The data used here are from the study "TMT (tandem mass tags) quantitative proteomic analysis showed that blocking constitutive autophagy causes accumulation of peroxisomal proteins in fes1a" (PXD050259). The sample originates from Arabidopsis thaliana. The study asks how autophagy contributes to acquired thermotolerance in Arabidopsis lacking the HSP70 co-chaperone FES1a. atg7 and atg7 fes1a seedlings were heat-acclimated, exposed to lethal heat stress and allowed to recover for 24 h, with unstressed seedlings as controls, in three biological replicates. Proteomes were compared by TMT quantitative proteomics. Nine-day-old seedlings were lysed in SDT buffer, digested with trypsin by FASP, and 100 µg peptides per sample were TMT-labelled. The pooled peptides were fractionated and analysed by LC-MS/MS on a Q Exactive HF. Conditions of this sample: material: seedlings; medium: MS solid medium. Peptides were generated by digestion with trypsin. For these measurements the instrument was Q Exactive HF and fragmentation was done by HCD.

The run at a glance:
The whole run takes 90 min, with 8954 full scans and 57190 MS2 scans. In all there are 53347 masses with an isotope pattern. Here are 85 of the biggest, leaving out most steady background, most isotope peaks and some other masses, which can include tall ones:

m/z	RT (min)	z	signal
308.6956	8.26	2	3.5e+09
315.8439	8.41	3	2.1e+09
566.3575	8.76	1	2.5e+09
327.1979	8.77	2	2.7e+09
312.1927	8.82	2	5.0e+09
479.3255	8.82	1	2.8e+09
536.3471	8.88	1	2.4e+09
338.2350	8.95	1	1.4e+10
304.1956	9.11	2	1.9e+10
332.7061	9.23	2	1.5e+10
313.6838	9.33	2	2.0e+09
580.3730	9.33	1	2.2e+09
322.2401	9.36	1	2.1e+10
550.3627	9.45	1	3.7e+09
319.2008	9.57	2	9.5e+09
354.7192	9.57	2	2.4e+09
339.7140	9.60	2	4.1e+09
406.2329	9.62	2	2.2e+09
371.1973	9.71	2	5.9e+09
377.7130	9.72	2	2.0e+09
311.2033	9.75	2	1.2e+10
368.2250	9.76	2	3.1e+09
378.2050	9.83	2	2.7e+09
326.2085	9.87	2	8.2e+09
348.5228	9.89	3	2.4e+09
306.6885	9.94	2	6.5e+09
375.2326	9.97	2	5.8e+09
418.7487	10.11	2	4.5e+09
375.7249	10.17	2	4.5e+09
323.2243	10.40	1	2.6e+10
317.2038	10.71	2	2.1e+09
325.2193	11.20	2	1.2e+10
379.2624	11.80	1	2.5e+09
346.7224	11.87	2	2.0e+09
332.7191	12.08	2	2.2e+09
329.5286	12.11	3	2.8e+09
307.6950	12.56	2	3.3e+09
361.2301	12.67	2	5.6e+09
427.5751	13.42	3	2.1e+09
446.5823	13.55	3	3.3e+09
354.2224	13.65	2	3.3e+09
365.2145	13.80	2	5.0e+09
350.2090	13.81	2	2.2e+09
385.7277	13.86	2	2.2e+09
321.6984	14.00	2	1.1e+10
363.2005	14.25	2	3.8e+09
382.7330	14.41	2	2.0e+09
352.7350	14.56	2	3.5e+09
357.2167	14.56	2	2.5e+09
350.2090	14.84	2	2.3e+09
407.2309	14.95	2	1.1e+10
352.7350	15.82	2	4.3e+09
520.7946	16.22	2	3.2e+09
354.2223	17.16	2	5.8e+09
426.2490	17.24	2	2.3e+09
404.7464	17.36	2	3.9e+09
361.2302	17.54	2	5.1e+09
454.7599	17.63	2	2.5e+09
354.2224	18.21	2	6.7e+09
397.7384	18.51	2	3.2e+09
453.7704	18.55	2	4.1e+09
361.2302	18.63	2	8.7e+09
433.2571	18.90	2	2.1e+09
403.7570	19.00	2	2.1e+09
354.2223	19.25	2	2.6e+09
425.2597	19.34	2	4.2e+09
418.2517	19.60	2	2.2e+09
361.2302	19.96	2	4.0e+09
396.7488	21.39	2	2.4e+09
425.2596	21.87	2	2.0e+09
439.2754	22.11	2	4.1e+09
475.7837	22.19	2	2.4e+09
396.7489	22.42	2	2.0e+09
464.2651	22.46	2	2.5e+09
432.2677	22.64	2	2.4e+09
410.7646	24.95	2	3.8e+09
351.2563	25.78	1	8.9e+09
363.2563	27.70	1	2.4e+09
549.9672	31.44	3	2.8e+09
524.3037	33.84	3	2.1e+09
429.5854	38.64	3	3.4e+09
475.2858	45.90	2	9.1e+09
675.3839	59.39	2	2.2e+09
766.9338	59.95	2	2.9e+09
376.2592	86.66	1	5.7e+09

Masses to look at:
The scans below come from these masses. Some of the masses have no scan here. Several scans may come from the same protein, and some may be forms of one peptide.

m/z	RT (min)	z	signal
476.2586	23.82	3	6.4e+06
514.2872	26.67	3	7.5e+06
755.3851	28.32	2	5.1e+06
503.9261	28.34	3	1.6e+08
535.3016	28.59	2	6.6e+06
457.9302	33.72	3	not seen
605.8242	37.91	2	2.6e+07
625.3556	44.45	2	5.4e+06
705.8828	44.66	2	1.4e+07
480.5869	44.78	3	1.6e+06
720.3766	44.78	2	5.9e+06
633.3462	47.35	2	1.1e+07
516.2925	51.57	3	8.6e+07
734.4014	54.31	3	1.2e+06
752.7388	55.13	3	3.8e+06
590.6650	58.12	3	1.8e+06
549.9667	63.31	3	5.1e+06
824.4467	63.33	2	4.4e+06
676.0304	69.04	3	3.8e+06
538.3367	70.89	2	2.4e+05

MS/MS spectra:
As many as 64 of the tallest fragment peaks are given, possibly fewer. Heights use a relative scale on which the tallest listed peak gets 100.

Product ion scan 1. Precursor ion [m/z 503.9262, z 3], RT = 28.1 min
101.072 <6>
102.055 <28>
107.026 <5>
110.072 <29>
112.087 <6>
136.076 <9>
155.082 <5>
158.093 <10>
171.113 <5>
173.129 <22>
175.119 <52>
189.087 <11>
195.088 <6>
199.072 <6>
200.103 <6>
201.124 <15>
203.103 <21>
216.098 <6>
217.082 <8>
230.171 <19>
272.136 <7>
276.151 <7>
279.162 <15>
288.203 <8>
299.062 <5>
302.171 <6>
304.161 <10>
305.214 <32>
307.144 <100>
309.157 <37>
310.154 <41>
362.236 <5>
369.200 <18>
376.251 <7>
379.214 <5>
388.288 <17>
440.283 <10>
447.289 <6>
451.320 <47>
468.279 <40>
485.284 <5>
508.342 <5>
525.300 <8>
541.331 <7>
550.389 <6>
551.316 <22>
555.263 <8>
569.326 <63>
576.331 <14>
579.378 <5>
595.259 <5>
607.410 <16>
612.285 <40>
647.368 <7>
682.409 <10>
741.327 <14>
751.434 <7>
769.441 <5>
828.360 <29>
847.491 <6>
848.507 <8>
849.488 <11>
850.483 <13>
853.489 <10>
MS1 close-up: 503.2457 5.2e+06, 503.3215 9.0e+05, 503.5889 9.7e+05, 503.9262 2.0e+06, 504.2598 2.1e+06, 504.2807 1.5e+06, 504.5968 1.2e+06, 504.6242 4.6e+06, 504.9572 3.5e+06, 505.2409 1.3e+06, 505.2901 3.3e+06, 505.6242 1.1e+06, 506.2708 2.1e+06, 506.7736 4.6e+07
ID: (tmtpro)-YTISEGGEGHR
Reliability: firm, 99%
Source protein: Small ribosomal subunit protein RACK1z (RACK1A, O24456)
Annotated peaks: b2 at 569.33; y1 at 175.12; y6 at 612.29; b1 at 468.28; whole tag at 305.21; y8 at 828.36; imm H at 110.07; imm E at 102.06; b2-H2O at 551.32; y3 at 369.20; y7 at 741.33; b3 at 682.41; a1 at 440.28; y1-NH3 at 158.09; imm Y at 136.08; y5 at 555.26; a2 at 541.33; b4-H2O at 751.43; internal TIS at 302.17; imm R-NH3 at 112.09; y6-NH3 at 595.26; b4 at 769.44

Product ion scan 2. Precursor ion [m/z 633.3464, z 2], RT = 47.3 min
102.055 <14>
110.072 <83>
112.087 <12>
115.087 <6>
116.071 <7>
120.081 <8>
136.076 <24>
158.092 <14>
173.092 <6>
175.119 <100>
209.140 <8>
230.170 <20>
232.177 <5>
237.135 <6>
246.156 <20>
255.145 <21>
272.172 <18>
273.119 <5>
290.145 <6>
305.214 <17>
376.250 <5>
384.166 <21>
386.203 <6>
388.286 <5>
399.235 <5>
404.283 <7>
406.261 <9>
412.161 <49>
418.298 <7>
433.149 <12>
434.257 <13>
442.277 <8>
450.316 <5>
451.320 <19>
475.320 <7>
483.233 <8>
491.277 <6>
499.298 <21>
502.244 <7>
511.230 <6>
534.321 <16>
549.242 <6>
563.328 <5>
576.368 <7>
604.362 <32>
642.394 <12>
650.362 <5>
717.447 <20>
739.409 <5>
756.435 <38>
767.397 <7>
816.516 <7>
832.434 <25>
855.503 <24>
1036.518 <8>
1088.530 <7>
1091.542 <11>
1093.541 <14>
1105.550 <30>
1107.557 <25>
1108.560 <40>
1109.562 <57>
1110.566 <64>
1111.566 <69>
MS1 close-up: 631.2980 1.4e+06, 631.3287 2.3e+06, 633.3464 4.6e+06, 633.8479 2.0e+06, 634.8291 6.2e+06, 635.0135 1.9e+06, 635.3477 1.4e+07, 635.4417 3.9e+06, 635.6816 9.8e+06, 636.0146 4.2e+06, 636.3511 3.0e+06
ID: (tmtpro)-EGLIVC(cam)DR
Reliability: firm, 99%
Source protein: Protein TRIGALACTOSYLDIACYLGLYCEROL 2, chloroplastic (TGD2, Q9LTR2)
Annotated peaks: y1 at 175.12; b3 at 604.36; y7 at 832.43; b4 at 717.45; whole tag at 305.21; y1-NH3 at 158.09; imm E at 102.06; b1 at 434.26; y3-NH3 at 433.15; imm R-NH3 at 112.09; a1 at 406.26; b5 at 816.52; a3 at 576.37; b2 at 491.28; y4 at 549.24; y2 at 290.15; y2-NH3 at 273.12

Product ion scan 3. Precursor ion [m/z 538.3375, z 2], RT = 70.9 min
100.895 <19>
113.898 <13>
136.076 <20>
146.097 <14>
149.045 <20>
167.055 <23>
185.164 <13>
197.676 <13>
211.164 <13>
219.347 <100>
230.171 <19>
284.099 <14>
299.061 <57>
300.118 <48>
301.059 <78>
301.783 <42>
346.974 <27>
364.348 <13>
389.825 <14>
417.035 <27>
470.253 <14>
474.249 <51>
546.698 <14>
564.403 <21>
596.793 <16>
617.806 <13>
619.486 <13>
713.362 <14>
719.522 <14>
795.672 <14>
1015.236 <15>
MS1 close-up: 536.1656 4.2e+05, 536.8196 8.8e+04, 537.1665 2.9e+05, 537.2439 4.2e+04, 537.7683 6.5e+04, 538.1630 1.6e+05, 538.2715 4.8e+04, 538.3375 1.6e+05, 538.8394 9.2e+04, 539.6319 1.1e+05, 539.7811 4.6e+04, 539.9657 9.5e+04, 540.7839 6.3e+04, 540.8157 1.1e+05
ID: (ac)-AEGLVLK(tmtpro)
Reliability: good, 90%
Source protein: Small ribosomal subunit protein RACK1z (RACK1A, O24456) (or a close relative)
Annotated peaks: b3 at 300.12; y2 at 564.40

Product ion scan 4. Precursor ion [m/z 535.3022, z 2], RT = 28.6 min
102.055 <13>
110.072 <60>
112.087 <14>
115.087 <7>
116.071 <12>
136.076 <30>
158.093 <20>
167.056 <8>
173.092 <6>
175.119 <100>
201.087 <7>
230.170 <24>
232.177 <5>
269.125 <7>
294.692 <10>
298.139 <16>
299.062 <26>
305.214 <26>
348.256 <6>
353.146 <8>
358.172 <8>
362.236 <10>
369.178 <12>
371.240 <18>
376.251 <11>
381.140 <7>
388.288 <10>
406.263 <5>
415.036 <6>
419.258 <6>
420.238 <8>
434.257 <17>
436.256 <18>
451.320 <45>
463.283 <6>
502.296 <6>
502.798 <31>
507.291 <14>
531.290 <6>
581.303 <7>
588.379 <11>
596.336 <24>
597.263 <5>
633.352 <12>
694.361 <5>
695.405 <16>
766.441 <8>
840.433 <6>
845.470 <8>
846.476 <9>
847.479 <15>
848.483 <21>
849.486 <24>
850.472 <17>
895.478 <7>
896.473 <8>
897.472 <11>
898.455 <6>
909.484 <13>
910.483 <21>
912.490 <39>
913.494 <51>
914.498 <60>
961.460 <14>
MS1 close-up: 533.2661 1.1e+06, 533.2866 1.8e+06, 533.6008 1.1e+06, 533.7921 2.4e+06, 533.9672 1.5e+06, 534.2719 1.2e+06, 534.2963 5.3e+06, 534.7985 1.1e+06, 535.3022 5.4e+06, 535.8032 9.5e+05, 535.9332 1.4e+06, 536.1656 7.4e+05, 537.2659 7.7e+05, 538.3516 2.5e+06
ID: (tmtpro)-AYGVAQ(deam)R
Reliability: firm, 99%
Source protein: Small ribosomal subunit protein RACK1z (RACK1A, O24456)
Annotated peaks: y1 at 175.12; imm Y at 136.08; whole tag at 305.21; b3 at 596.34; y1-NH3 at 158.09; b4 at 695.41; imm R-NH3 at 112.09; b1 at 376.25; y3-NH3 at 358.17; b5 at 766.44; b6 iso1 at 896.47; b6 at 895.48; a1 at 348.26; y5 at 531.29

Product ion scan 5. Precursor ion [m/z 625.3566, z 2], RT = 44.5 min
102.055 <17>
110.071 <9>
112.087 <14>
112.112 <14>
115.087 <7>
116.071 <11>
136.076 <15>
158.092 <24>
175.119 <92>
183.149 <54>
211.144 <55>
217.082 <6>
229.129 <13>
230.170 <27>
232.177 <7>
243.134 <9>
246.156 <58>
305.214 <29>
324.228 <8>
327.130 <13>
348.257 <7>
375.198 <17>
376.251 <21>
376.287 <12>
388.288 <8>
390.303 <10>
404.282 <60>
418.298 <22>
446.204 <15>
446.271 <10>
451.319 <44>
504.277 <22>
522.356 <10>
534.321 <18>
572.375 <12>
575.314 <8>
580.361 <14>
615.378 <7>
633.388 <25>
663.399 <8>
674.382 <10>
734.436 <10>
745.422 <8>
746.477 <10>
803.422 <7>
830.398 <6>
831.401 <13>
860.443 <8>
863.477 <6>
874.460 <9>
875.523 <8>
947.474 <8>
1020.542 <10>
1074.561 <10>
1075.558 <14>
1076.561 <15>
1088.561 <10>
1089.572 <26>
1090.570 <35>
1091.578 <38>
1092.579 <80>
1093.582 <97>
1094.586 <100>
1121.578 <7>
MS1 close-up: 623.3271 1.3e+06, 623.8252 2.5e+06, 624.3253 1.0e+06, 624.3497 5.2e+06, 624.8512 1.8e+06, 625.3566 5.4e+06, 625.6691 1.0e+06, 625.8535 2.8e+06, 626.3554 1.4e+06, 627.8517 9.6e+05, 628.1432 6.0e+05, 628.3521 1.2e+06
ID: (tmtpro)-AASVIEEAR
Reliability: firm, 99%
Source protein: Protein TRIGALACTOSYLDIACYLGLYCEROL 2, chloroplastic (TGD2, Q9LTR2)
Annotated peaks: y1 at 175.12; y2 at 246.16; whole tag at 305.21; b4 at 633.39; y1-NH3 at 158.09; b1 at 376.25; b3 at 534.32; y3 at 375.20; imm E at 102.06; imm R-NH3 at 112.09; y2-NH3 at 229.13; b5 at 746.48; y8 at 874.46; b6 at 875.52; b4-H2O at 615.38; a1 at 348.26; y7 at 803.42

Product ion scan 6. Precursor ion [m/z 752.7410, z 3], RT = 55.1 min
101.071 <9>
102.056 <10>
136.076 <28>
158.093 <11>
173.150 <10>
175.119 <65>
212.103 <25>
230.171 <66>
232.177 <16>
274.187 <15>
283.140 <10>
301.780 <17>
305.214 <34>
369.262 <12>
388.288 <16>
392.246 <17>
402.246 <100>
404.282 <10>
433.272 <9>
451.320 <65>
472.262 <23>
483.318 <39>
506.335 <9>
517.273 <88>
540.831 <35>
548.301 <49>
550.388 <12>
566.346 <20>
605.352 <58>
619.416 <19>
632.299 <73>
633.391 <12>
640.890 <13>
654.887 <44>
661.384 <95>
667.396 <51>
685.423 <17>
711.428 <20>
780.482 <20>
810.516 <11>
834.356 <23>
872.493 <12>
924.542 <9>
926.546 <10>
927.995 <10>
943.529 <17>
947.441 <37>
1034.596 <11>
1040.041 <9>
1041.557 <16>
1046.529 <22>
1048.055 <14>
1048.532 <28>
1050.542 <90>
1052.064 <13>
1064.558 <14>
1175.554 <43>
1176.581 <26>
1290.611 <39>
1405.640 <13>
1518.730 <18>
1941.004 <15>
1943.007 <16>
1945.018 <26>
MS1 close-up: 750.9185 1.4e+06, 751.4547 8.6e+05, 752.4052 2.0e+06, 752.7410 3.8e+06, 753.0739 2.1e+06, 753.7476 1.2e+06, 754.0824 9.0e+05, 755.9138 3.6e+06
ID: (tmtpro)-K(tmtpro)LDDEVLSDDDQVR picked at isotope +1
Reliability: firm, 99%
Source protein: Serine/threonine-protein kinase 12 (BHP, Q93Z30)
Annotated peaks: y3 at 402.25; y4 at 517.27; y5 at 632.30; y1 at 175.12; b5++ at 605.35; b6++ at 654.89; y10 at 1175.55; b3++ at 483.32; y8 at 947.44; b4++ at 540.83; whole tag at 305.21; y7 at 834.36; b7++ at 711.43; y2 at 274.19; b1++ at 369.26; y1-NH3 at 158.09; imm E at 102.06; imm Q at 101.07

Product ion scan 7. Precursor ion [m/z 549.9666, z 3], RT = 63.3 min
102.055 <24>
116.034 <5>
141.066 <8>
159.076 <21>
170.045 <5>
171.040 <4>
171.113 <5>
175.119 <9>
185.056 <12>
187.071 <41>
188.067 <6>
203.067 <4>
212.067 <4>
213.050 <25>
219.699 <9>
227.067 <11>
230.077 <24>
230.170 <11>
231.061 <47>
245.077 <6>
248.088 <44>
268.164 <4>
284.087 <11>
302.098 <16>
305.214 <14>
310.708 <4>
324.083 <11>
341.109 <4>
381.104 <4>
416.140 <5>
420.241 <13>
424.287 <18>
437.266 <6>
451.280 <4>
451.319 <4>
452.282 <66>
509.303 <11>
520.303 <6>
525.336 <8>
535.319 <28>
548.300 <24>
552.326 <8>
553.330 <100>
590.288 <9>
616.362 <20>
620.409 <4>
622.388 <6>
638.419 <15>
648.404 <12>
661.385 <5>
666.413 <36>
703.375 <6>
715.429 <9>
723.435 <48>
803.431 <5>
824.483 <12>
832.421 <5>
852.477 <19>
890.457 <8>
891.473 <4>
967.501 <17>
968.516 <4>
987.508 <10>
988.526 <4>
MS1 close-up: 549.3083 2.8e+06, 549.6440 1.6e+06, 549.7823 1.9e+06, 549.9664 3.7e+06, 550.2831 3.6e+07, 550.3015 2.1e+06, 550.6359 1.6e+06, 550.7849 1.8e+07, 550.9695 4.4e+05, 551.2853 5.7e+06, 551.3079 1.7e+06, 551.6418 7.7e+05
ID: (tmtpro)-DQIPSGIESLER
Reliability: good, 90%
Source protein: Ubiquitin-like domain-containing protein (Q9FH07)
Annotated peaks: imm E at 102.06; b2 at 548.30; whole tag at 305.21; b1 at 420.24; y9 at 987.51; y1 at 175.12; y8 at 890.46; a2 at 520.30; y7 at 803.43; b3 at 661.39
Likely interfering peptide: (tmtpro)-FTLGEDN, charge 2, m/z 550.28; its peaks: y2 at 248.09; b2 at 553.33; b3 at 666.41; b4 at 723.44; b5 at 852.48; b6 at 967.50

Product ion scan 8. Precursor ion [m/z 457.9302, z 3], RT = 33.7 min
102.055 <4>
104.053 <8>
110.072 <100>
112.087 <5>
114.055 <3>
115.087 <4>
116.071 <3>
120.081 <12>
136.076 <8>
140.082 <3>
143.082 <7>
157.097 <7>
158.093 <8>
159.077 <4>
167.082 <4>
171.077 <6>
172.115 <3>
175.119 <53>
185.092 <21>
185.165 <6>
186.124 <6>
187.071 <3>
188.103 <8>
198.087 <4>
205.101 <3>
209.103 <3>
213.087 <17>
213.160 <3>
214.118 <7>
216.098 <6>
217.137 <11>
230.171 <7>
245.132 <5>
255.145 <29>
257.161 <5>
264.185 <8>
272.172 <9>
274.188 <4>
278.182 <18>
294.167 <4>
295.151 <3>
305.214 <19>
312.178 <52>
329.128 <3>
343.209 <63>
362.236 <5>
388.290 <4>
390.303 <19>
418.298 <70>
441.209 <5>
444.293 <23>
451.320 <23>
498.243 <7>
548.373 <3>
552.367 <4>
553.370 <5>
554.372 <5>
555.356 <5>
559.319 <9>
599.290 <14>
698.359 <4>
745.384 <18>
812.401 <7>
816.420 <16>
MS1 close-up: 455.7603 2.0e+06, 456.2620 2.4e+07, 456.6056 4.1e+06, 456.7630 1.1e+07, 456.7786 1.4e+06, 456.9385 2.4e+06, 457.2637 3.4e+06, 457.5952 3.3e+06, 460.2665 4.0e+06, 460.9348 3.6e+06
ID: (tmtpro)-IHAGEDGIVR picked at isotope +1
Reliability: firm, 99%
Source protein: UDP-glycosyltransferase 72B2 (UGT72B2, Q8W4C2)
Annotated peaks: imm H at 110.07; b1 at 418.30; y1 at 175.12; y4 at 444.29; a1 at 390.30; whole tag at 305.21; y7 at 745.38; b2++ at 278.18; y8 at 816.42; y5 at 559.32; y1-NH3 at 158.09; internal IV-CO at 185.17; y2-NH3 at 257.16; imm R-NH3 at 112.09; b2 at 555.36; imm E at 102.06; internal GE-CO at 159.08; y2 at 274.19; internal HA at 209.10; internal IV at 213.16; internal GE at 187.07

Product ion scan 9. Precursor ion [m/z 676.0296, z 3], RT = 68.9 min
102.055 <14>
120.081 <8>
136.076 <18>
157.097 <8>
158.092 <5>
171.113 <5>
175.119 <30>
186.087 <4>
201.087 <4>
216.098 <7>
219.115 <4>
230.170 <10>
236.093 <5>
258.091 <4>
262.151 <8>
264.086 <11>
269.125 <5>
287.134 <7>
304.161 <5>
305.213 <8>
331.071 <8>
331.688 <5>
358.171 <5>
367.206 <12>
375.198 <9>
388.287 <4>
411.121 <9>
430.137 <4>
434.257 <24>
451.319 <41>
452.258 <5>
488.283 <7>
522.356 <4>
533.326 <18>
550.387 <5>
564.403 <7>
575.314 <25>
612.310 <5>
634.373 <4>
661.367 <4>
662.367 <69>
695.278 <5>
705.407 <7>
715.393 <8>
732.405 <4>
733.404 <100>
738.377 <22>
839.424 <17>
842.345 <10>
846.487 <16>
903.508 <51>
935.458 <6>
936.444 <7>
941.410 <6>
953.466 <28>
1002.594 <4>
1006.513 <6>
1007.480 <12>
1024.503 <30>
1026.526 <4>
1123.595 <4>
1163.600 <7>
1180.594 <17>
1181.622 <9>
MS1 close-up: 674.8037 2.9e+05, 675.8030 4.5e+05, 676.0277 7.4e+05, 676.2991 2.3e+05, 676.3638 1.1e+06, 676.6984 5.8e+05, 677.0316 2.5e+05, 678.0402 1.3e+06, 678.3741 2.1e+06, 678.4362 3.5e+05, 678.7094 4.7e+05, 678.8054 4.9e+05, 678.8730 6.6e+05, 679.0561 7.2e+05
ID: (tmtpro)-EVEAIGVANTYSLAER
Reliability: firm, 99%
Source protein: Protein TRIGALACTOSYLDIACYLGLYCEROL 2, chloroplastic (TGD2, Q9LTR2)
Annotated peaks: b4 at 733.40; b3 at 662.37; b6 at 903.51; y1 at 175.12; y9 at 1024.50; y8 at 953.47; y5 at 575.31; b1 at 434.26; y6 at 738.38; b2 at 533.33; imm Y at 136.08; y11 at 1180.59; y7 at 839.42; b5 at 846.49; imm E at 102.06; y9-NH3 at 1007.48; y3 at 375.20; whole tag at 305.21; b4-H2O at 715.39; internal GV at 157.10; internal NT at 216.10; y4 at 488.28; y8-NH3 at 936.44; y2-NH3 at 287.13; a4 at 705.41; y8-H2O at 935.46; y1-NH3 at 158.09; internal IG at 171.11; y3-NH3 at 358.17; y2 at 304.16; internal EA at 201.09; a3 at 634.37; internal AN at 186.09

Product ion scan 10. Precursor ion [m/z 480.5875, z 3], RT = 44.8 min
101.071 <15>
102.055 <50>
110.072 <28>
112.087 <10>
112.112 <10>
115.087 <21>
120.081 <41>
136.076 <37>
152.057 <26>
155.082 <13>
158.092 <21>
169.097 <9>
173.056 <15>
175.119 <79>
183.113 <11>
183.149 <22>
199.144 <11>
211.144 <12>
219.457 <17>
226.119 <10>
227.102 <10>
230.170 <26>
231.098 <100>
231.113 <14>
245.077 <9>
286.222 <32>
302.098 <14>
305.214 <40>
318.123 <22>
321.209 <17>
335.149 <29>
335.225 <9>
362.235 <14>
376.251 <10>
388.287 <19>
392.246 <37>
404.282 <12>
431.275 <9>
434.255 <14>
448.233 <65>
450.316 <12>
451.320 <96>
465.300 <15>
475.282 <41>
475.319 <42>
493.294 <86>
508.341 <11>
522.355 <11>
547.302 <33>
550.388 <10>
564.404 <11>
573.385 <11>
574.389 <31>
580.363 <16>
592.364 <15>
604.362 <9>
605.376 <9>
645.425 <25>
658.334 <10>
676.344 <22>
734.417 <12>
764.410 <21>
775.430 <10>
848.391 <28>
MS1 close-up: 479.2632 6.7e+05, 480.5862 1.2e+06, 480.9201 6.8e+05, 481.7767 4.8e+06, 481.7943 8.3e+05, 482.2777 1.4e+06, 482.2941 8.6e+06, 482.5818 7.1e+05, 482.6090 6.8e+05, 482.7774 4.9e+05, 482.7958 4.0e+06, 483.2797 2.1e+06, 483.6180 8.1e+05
ID: (tmtpro)-STVGDEVLC(cam)R
Reliability: firm, 99%
Source protein: Threonine dehydratase biosynthetic, chloroplastic (OMR1, Q9ZSS6)
Annotated peaks: b2 at 493.29; y1 at 175.12; y3 at 448.23; imm E at 102.06; b2-H2O at 475.28; whole tag at 305.21; b1 at 392.25; y4 at 547.30; y2 at 335.15; y7 at 848.39; y5 at 676.34; y2-NH3 at 318.12; y1-NH3 at 158.09; b5 at 764.41; a2 at 465.30; b3 at 592.36; internal GDE at 302.10; imm R-NH3 at 112.09; y5-H2O at 658.33

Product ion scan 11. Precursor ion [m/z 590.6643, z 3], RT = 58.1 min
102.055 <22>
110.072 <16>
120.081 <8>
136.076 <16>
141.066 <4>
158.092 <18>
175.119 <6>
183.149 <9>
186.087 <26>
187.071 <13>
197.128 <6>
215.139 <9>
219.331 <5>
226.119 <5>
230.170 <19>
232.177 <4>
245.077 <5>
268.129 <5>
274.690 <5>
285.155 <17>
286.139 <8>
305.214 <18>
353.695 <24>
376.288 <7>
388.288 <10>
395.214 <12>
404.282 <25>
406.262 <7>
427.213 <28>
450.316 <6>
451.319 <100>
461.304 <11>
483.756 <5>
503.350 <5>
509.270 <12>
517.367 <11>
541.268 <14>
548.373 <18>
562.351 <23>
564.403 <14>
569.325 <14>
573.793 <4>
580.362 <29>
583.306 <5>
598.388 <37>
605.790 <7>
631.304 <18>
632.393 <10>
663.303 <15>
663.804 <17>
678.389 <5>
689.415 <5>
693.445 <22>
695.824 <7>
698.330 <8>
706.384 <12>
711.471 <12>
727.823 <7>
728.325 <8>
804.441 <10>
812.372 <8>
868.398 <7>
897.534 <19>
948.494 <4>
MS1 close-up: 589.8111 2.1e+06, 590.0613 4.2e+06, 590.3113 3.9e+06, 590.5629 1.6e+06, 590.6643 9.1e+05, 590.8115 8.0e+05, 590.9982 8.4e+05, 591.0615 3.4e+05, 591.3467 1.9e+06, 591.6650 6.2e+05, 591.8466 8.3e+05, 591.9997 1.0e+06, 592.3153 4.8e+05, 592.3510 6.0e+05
ID: (tmtpro)-VLDGDSGEELK(tmtpro)
Reliability: firm, 99%
Source protein: At1g01440 (At1g01440, Q6NQ63)
Annotated peaks: y1 at 451.32; b1 at 404.28; y3 at 693.45; imm E at 102.06; whole tag at 305.21; y2 at 564.40; b2 at 517.37; b5 at 804.44; b3 at 632.39; internal LDG at 286.14; a1 at 376.29; b4 at 689.42; b7 at 948.49

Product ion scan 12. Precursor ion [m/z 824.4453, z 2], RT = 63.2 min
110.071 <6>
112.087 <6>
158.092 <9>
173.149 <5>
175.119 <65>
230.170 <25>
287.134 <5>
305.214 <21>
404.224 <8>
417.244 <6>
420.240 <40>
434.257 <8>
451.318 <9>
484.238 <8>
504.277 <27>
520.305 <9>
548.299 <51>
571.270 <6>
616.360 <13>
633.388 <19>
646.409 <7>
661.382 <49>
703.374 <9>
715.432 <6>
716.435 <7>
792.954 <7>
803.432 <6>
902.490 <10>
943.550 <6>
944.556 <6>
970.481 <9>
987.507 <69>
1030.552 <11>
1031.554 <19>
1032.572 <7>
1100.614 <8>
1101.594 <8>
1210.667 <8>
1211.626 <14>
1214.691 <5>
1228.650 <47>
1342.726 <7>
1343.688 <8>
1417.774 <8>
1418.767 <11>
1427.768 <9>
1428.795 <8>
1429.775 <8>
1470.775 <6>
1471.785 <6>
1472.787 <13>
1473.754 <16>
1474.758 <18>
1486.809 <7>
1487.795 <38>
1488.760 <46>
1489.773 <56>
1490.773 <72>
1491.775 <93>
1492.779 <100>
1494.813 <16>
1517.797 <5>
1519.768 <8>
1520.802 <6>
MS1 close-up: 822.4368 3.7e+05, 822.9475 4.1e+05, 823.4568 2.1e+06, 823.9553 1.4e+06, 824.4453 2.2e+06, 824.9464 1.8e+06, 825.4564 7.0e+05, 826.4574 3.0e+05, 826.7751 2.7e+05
Same neutral mass as scan 7, in a different charge state and at about the same time. The peaks in common include scan 7's b1, b2, b3, y1, y7 and y9.
ID: (tmtpro)-DQIPSGIESLER
Reliability: firm, 99%
Source protein: Ubiquitin-like domain-containing protein (Q9FH07)
Annotated peaks: y9 at 987.51; y1 at 175.12; b2 at 548.30; b3 at 661.38; y11 at 1228.65; b1 at 420.24; y4 at 504.28; whole tag at 305.21; a3 at 633.39; y11-NH3 at 1211.63; b6 at 902.49; a2 at 520.31; y9-NH3 at 970.48; y1-NH3 at 158.09; internal PSGIE at 484.24; y3 at 417.24; imm R-NH3 at 112.09; y7 at 803.43; internal PSGIES at 571.27; y2-NH3 at 287.13

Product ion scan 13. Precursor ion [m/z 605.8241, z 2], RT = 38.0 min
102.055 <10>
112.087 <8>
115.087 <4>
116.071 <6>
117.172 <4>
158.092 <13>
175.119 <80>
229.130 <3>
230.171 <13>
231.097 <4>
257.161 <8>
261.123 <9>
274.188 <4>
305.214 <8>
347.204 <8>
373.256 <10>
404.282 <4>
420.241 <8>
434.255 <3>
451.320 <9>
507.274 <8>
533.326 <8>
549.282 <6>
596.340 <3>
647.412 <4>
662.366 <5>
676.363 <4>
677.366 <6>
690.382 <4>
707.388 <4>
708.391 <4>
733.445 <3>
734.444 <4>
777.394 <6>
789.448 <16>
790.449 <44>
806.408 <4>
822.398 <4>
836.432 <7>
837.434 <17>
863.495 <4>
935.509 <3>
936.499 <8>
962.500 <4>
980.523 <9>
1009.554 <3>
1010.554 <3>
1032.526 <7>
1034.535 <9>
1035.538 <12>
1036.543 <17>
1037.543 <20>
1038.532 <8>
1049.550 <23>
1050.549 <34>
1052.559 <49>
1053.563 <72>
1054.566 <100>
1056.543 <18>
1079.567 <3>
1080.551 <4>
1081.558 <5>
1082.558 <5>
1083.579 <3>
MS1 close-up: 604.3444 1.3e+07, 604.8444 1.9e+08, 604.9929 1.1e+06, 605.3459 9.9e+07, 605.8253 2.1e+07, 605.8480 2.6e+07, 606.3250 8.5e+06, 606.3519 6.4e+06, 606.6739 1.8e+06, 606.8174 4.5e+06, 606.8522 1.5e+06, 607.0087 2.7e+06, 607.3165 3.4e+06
ID: (tmtpro)-EVEC(cam)LTR
Reliability: tentative, 50%
Runners-up: other (tentative, 50%)
Source protein: Protein TRIGALACTOSYLDIACYLGLYCEROL 2, chloroplastic (TGD2, Q9LTR2), if the peptide is right
Annotated peaks: y1 at 175.12; y1-NH3 at 158.09; imm E at 102.06; whole tag at 305.21; imm R-NH3 at 112.09; b2 at 533.33; y4 at 549.28; y6 at 777.39; b3 at 662.37; b4 at 822.40; b1 at 434.26

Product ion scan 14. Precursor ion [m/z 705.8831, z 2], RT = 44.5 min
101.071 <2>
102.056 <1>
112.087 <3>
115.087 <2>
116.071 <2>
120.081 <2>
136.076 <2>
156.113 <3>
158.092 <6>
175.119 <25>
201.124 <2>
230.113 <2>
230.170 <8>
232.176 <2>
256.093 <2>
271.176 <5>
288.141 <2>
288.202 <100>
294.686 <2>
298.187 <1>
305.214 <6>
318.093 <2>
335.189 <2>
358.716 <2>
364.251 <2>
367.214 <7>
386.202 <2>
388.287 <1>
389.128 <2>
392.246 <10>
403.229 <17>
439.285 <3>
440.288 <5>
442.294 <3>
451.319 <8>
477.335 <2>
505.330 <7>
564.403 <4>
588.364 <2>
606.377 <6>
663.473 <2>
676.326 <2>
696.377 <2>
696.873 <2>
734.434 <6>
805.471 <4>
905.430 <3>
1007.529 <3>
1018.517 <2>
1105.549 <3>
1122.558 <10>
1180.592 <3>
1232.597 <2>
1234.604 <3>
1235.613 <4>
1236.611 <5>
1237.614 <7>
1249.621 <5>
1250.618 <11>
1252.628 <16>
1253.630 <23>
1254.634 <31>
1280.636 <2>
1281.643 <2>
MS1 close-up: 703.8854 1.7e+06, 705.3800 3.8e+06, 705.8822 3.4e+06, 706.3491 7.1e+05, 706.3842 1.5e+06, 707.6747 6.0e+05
ID: (tmtpro)-SLTQASDDLR picked at isotope +1
Reliability: firm, 99%
Source protein: Protein TRIGALACTOSYLDIACYLGLYCEROL 2, chloroplastic (TGD2, Q9LTR2)
Annotated peaks: y2 at 288.20; y1 at 175.12; y3 at 403.23; b1 at 392.25; b8 at 1122.56; b2 at 505.33; b3 at 606.38; whole tag at 305.21; b4 at 734.43; y1-NH3 at 158.09; y2-NH3 at 271.18; b5 at 805.47; y8 at 905.43; b7 at 1007.53; imm R-NH3 at 112.09; y9 at 1018.52; imm Q at 101.07; a2 at 477.34; y6 at 676.33; internal SDD at 318.09; precursor-NH3++ at 696.87; b3-H2O at 588.36; y3-NH3 at 386.20; precursor-H2O++ at 696.38; a1 at 364.25; internal TQ at 230.11; internal ASDD at 389.13

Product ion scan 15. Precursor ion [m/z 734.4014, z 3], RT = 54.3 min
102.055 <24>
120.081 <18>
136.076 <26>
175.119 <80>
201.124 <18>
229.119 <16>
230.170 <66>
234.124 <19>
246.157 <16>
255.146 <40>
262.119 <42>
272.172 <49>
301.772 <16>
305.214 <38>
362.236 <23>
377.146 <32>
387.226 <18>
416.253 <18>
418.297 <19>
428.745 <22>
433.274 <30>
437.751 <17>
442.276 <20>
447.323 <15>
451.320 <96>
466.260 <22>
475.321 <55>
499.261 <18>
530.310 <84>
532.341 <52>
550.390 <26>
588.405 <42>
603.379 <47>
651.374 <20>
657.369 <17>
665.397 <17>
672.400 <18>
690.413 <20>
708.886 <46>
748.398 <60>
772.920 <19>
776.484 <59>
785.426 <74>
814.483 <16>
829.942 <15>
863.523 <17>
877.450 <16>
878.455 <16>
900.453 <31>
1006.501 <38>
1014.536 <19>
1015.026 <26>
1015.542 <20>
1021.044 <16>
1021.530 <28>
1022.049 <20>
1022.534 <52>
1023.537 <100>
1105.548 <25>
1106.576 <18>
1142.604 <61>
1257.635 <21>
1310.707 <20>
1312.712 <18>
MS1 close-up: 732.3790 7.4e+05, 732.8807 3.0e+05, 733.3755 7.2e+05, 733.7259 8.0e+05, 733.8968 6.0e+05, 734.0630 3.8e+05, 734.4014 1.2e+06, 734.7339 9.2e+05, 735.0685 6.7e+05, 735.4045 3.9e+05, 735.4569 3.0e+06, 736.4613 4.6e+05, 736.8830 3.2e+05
ID: (tmtpro)-LRQEIDLEDQNTAVPR
Reliability: firm, 99%
Source protein: hypothetical protein (AT9943_LOCUS4530, A0A7G2E270)
Annotated peaks: b6++ at 530.31; y1 at 175.12; y7 at 785.43; y2 at 272.17; b9++ at 708.89; y2-NH3 at 255.15; whole tag at 305.21; y8 at 900.45; imm E at 102.06; y4 at 442.28; b8++ at 651.37; b10++ at 772.92; b1 at 418.30; b4++ at 416.25; y6 at 657.37; b4-NH3 at 814.48; b11++ at 829.94

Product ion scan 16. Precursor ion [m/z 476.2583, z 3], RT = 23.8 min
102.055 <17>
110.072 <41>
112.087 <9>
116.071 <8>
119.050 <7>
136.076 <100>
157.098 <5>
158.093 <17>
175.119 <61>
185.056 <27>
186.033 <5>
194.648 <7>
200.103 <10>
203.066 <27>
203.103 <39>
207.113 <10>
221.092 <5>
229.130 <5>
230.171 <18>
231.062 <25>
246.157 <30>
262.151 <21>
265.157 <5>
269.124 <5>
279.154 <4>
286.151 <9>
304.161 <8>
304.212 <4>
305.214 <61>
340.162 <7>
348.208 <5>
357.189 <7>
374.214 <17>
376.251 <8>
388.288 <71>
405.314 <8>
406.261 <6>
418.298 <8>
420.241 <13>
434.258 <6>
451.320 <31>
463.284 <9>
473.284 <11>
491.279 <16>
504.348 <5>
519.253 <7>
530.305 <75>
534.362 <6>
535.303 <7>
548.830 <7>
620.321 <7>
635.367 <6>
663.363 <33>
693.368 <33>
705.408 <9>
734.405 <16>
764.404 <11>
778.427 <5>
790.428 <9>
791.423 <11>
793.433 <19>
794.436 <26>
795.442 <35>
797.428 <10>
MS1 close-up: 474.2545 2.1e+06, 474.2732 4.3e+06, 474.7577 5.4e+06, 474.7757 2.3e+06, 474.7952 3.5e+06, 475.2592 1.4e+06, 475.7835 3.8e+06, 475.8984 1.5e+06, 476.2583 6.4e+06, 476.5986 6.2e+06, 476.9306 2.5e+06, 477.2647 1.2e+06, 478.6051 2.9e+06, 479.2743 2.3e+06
ID: DDK(tmtpro)AYGVAQR
Reliability: firm, 99%
Source protein: Small ribosomal subunit protein RACK1z (RACK1A, O24456)
Annotated peaks: imm Y at 136.08; y5 at 530.31; whole tag at 305.21; y1 at 175.12; b3 at 663.36; y6 at 693.37; a2 at 203.07; b2 at 231.06; y1-NH3 at 158.09; y3 at 374.21; b4 at 734.41; y7 at 764.40; y4 at 473.28; imm R-NH3 at 112.09; y2-NH3 at 286.15; y3-NH3 at 357.19; a3 at 635.37

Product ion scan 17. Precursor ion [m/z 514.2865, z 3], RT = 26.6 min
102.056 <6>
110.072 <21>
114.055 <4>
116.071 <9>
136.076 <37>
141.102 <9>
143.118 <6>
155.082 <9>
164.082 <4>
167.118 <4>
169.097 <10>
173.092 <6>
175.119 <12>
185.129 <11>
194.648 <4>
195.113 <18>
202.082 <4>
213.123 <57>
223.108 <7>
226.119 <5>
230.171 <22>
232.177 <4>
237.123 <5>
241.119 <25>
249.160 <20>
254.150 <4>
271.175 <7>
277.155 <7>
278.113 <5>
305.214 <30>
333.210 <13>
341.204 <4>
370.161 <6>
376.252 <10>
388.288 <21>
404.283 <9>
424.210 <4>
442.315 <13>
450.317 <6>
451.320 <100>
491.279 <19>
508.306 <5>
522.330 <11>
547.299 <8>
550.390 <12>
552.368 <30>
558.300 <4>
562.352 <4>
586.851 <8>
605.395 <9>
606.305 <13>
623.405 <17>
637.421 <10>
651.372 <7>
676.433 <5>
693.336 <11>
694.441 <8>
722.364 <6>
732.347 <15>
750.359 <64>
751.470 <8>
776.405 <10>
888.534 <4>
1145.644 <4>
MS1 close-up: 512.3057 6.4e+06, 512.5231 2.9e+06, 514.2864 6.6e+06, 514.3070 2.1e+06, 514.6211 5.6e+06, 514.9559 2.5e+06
ID: (tmtpro)-ADN(deam)SGPAATK(tmtpro)
Reliability: firm, 99%
Source protein: Small ribosomal subunit protein RACK1z (RACK1A, O24456)
Annotated peaks: y1 at 451.32; b5 at 750.36; whole tag at 305.21; y2 at 552.37; b2 at 491.28; y3 at 623.41; b5-H2O at 732.35; b3 at 606.31; b4 at 693.34; b1 at 376.25; y3-H2O at 605.40; y4 at 694.44; a5 at 722.36; y4-H2O at 676.43; internal GPA at 226.12

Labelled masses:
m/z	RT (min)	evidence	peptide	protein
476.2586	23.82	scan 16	DDK(tmtpro)AYGVAQR	RACK1A
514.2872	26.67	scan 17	(tmtpro)-ADN(deam)SGPAATK(tmtpro)	RACK1A
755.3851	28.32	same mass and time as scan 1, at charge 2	(tmtpro)-YTISEGGEGHR	RACK1A
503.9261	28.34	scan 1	(tmtpro)-YTISEGGEGHR	RACK1A
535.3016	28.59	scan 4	(tmtpro)-AYGVAQ(deam)R	RACK1A
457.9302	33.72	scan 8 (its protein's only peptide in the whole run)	(tmtpro)-IHAGEDGIVR picked at isotope +1	UGT72B2 (rests on one peptide)
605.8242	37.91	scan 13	(tmtpro)-EVEC(cam)LTR (only a guess)	TGD2, if the peptide is right
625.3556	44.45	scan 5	(tmtpro)-AASVIEEAR	TGD2
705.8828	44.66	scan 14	(tmtpro)-SLTQASDDLR picked at isotope +1	TGD2
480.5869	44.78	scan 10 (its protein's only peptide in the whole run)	(tmtpro)-STVGDEVLC(cam)R	OMR1 (rests on one peptide)
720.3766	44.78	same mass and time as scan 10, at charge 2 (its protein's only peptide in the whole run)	(tmtpro)-STVGDEVLC(cam)R	OMR1 (rests on one peptide)
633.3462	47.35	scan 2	(tmtpro)-EGLIVC(cam)DR	TGD2
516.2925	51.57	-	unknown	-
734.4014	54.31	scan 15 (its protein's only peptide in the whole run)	(tmtpro)-LRQEIDLEDQNTAVPR	hypothetical protein (A0A7G2E270) (rests on one peptide)
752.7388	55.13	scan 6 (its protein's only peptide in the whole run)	(tmtpro)-K(tmtpro)LDDEVLSDDDQVR picked at isotope +1	BHP (rests on one peptide)
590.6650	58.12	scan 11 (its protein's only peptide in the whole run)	(tmtpro)-VLDGDSGEELK(tmtpro)	At1g01440 (Q6NQ63) (rests on one peptide)
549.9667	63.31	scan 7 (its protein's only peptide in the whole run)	(tmtpro)-DQIPSGIESLER	Ubiquitin-like domain-containing protein (Q9FH07) (rests on one peptide)
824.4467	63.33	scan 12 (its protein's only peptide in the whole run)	(tmtpro)-DQIPSGIESLER	Ubiquitin-like domain-containing protein (Q9FH07) (rests on one peptide)
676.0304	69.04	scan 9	(tmtpro)-EVEAIGVANTYSLAER	TGD2
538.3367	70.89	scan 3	(ac)-AEGLVLK(tmtpro)	RACK1A (or a close relative)

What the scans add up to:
- Scans 1, 3, 4, 16 and 17: 5 peptides of Small ribosomal subunit protein RACK1z (RACK1A, O24456). These scans cover residues 2-8, 48-57, 140-150 and 283-292 of its 327 residues. 1 of the peptides could also come from a close relative.
- Scans 2, 5, 9 and 14: 4 peptides of Protein TRIGALACTOSYLDIACYLGLYCEROL 2, chloroplastic (TGD2, Q9LTR2). These scans cover residues 222-229, 253-277 and 312-321 of its 381 residues. Scan 13 may belong here too.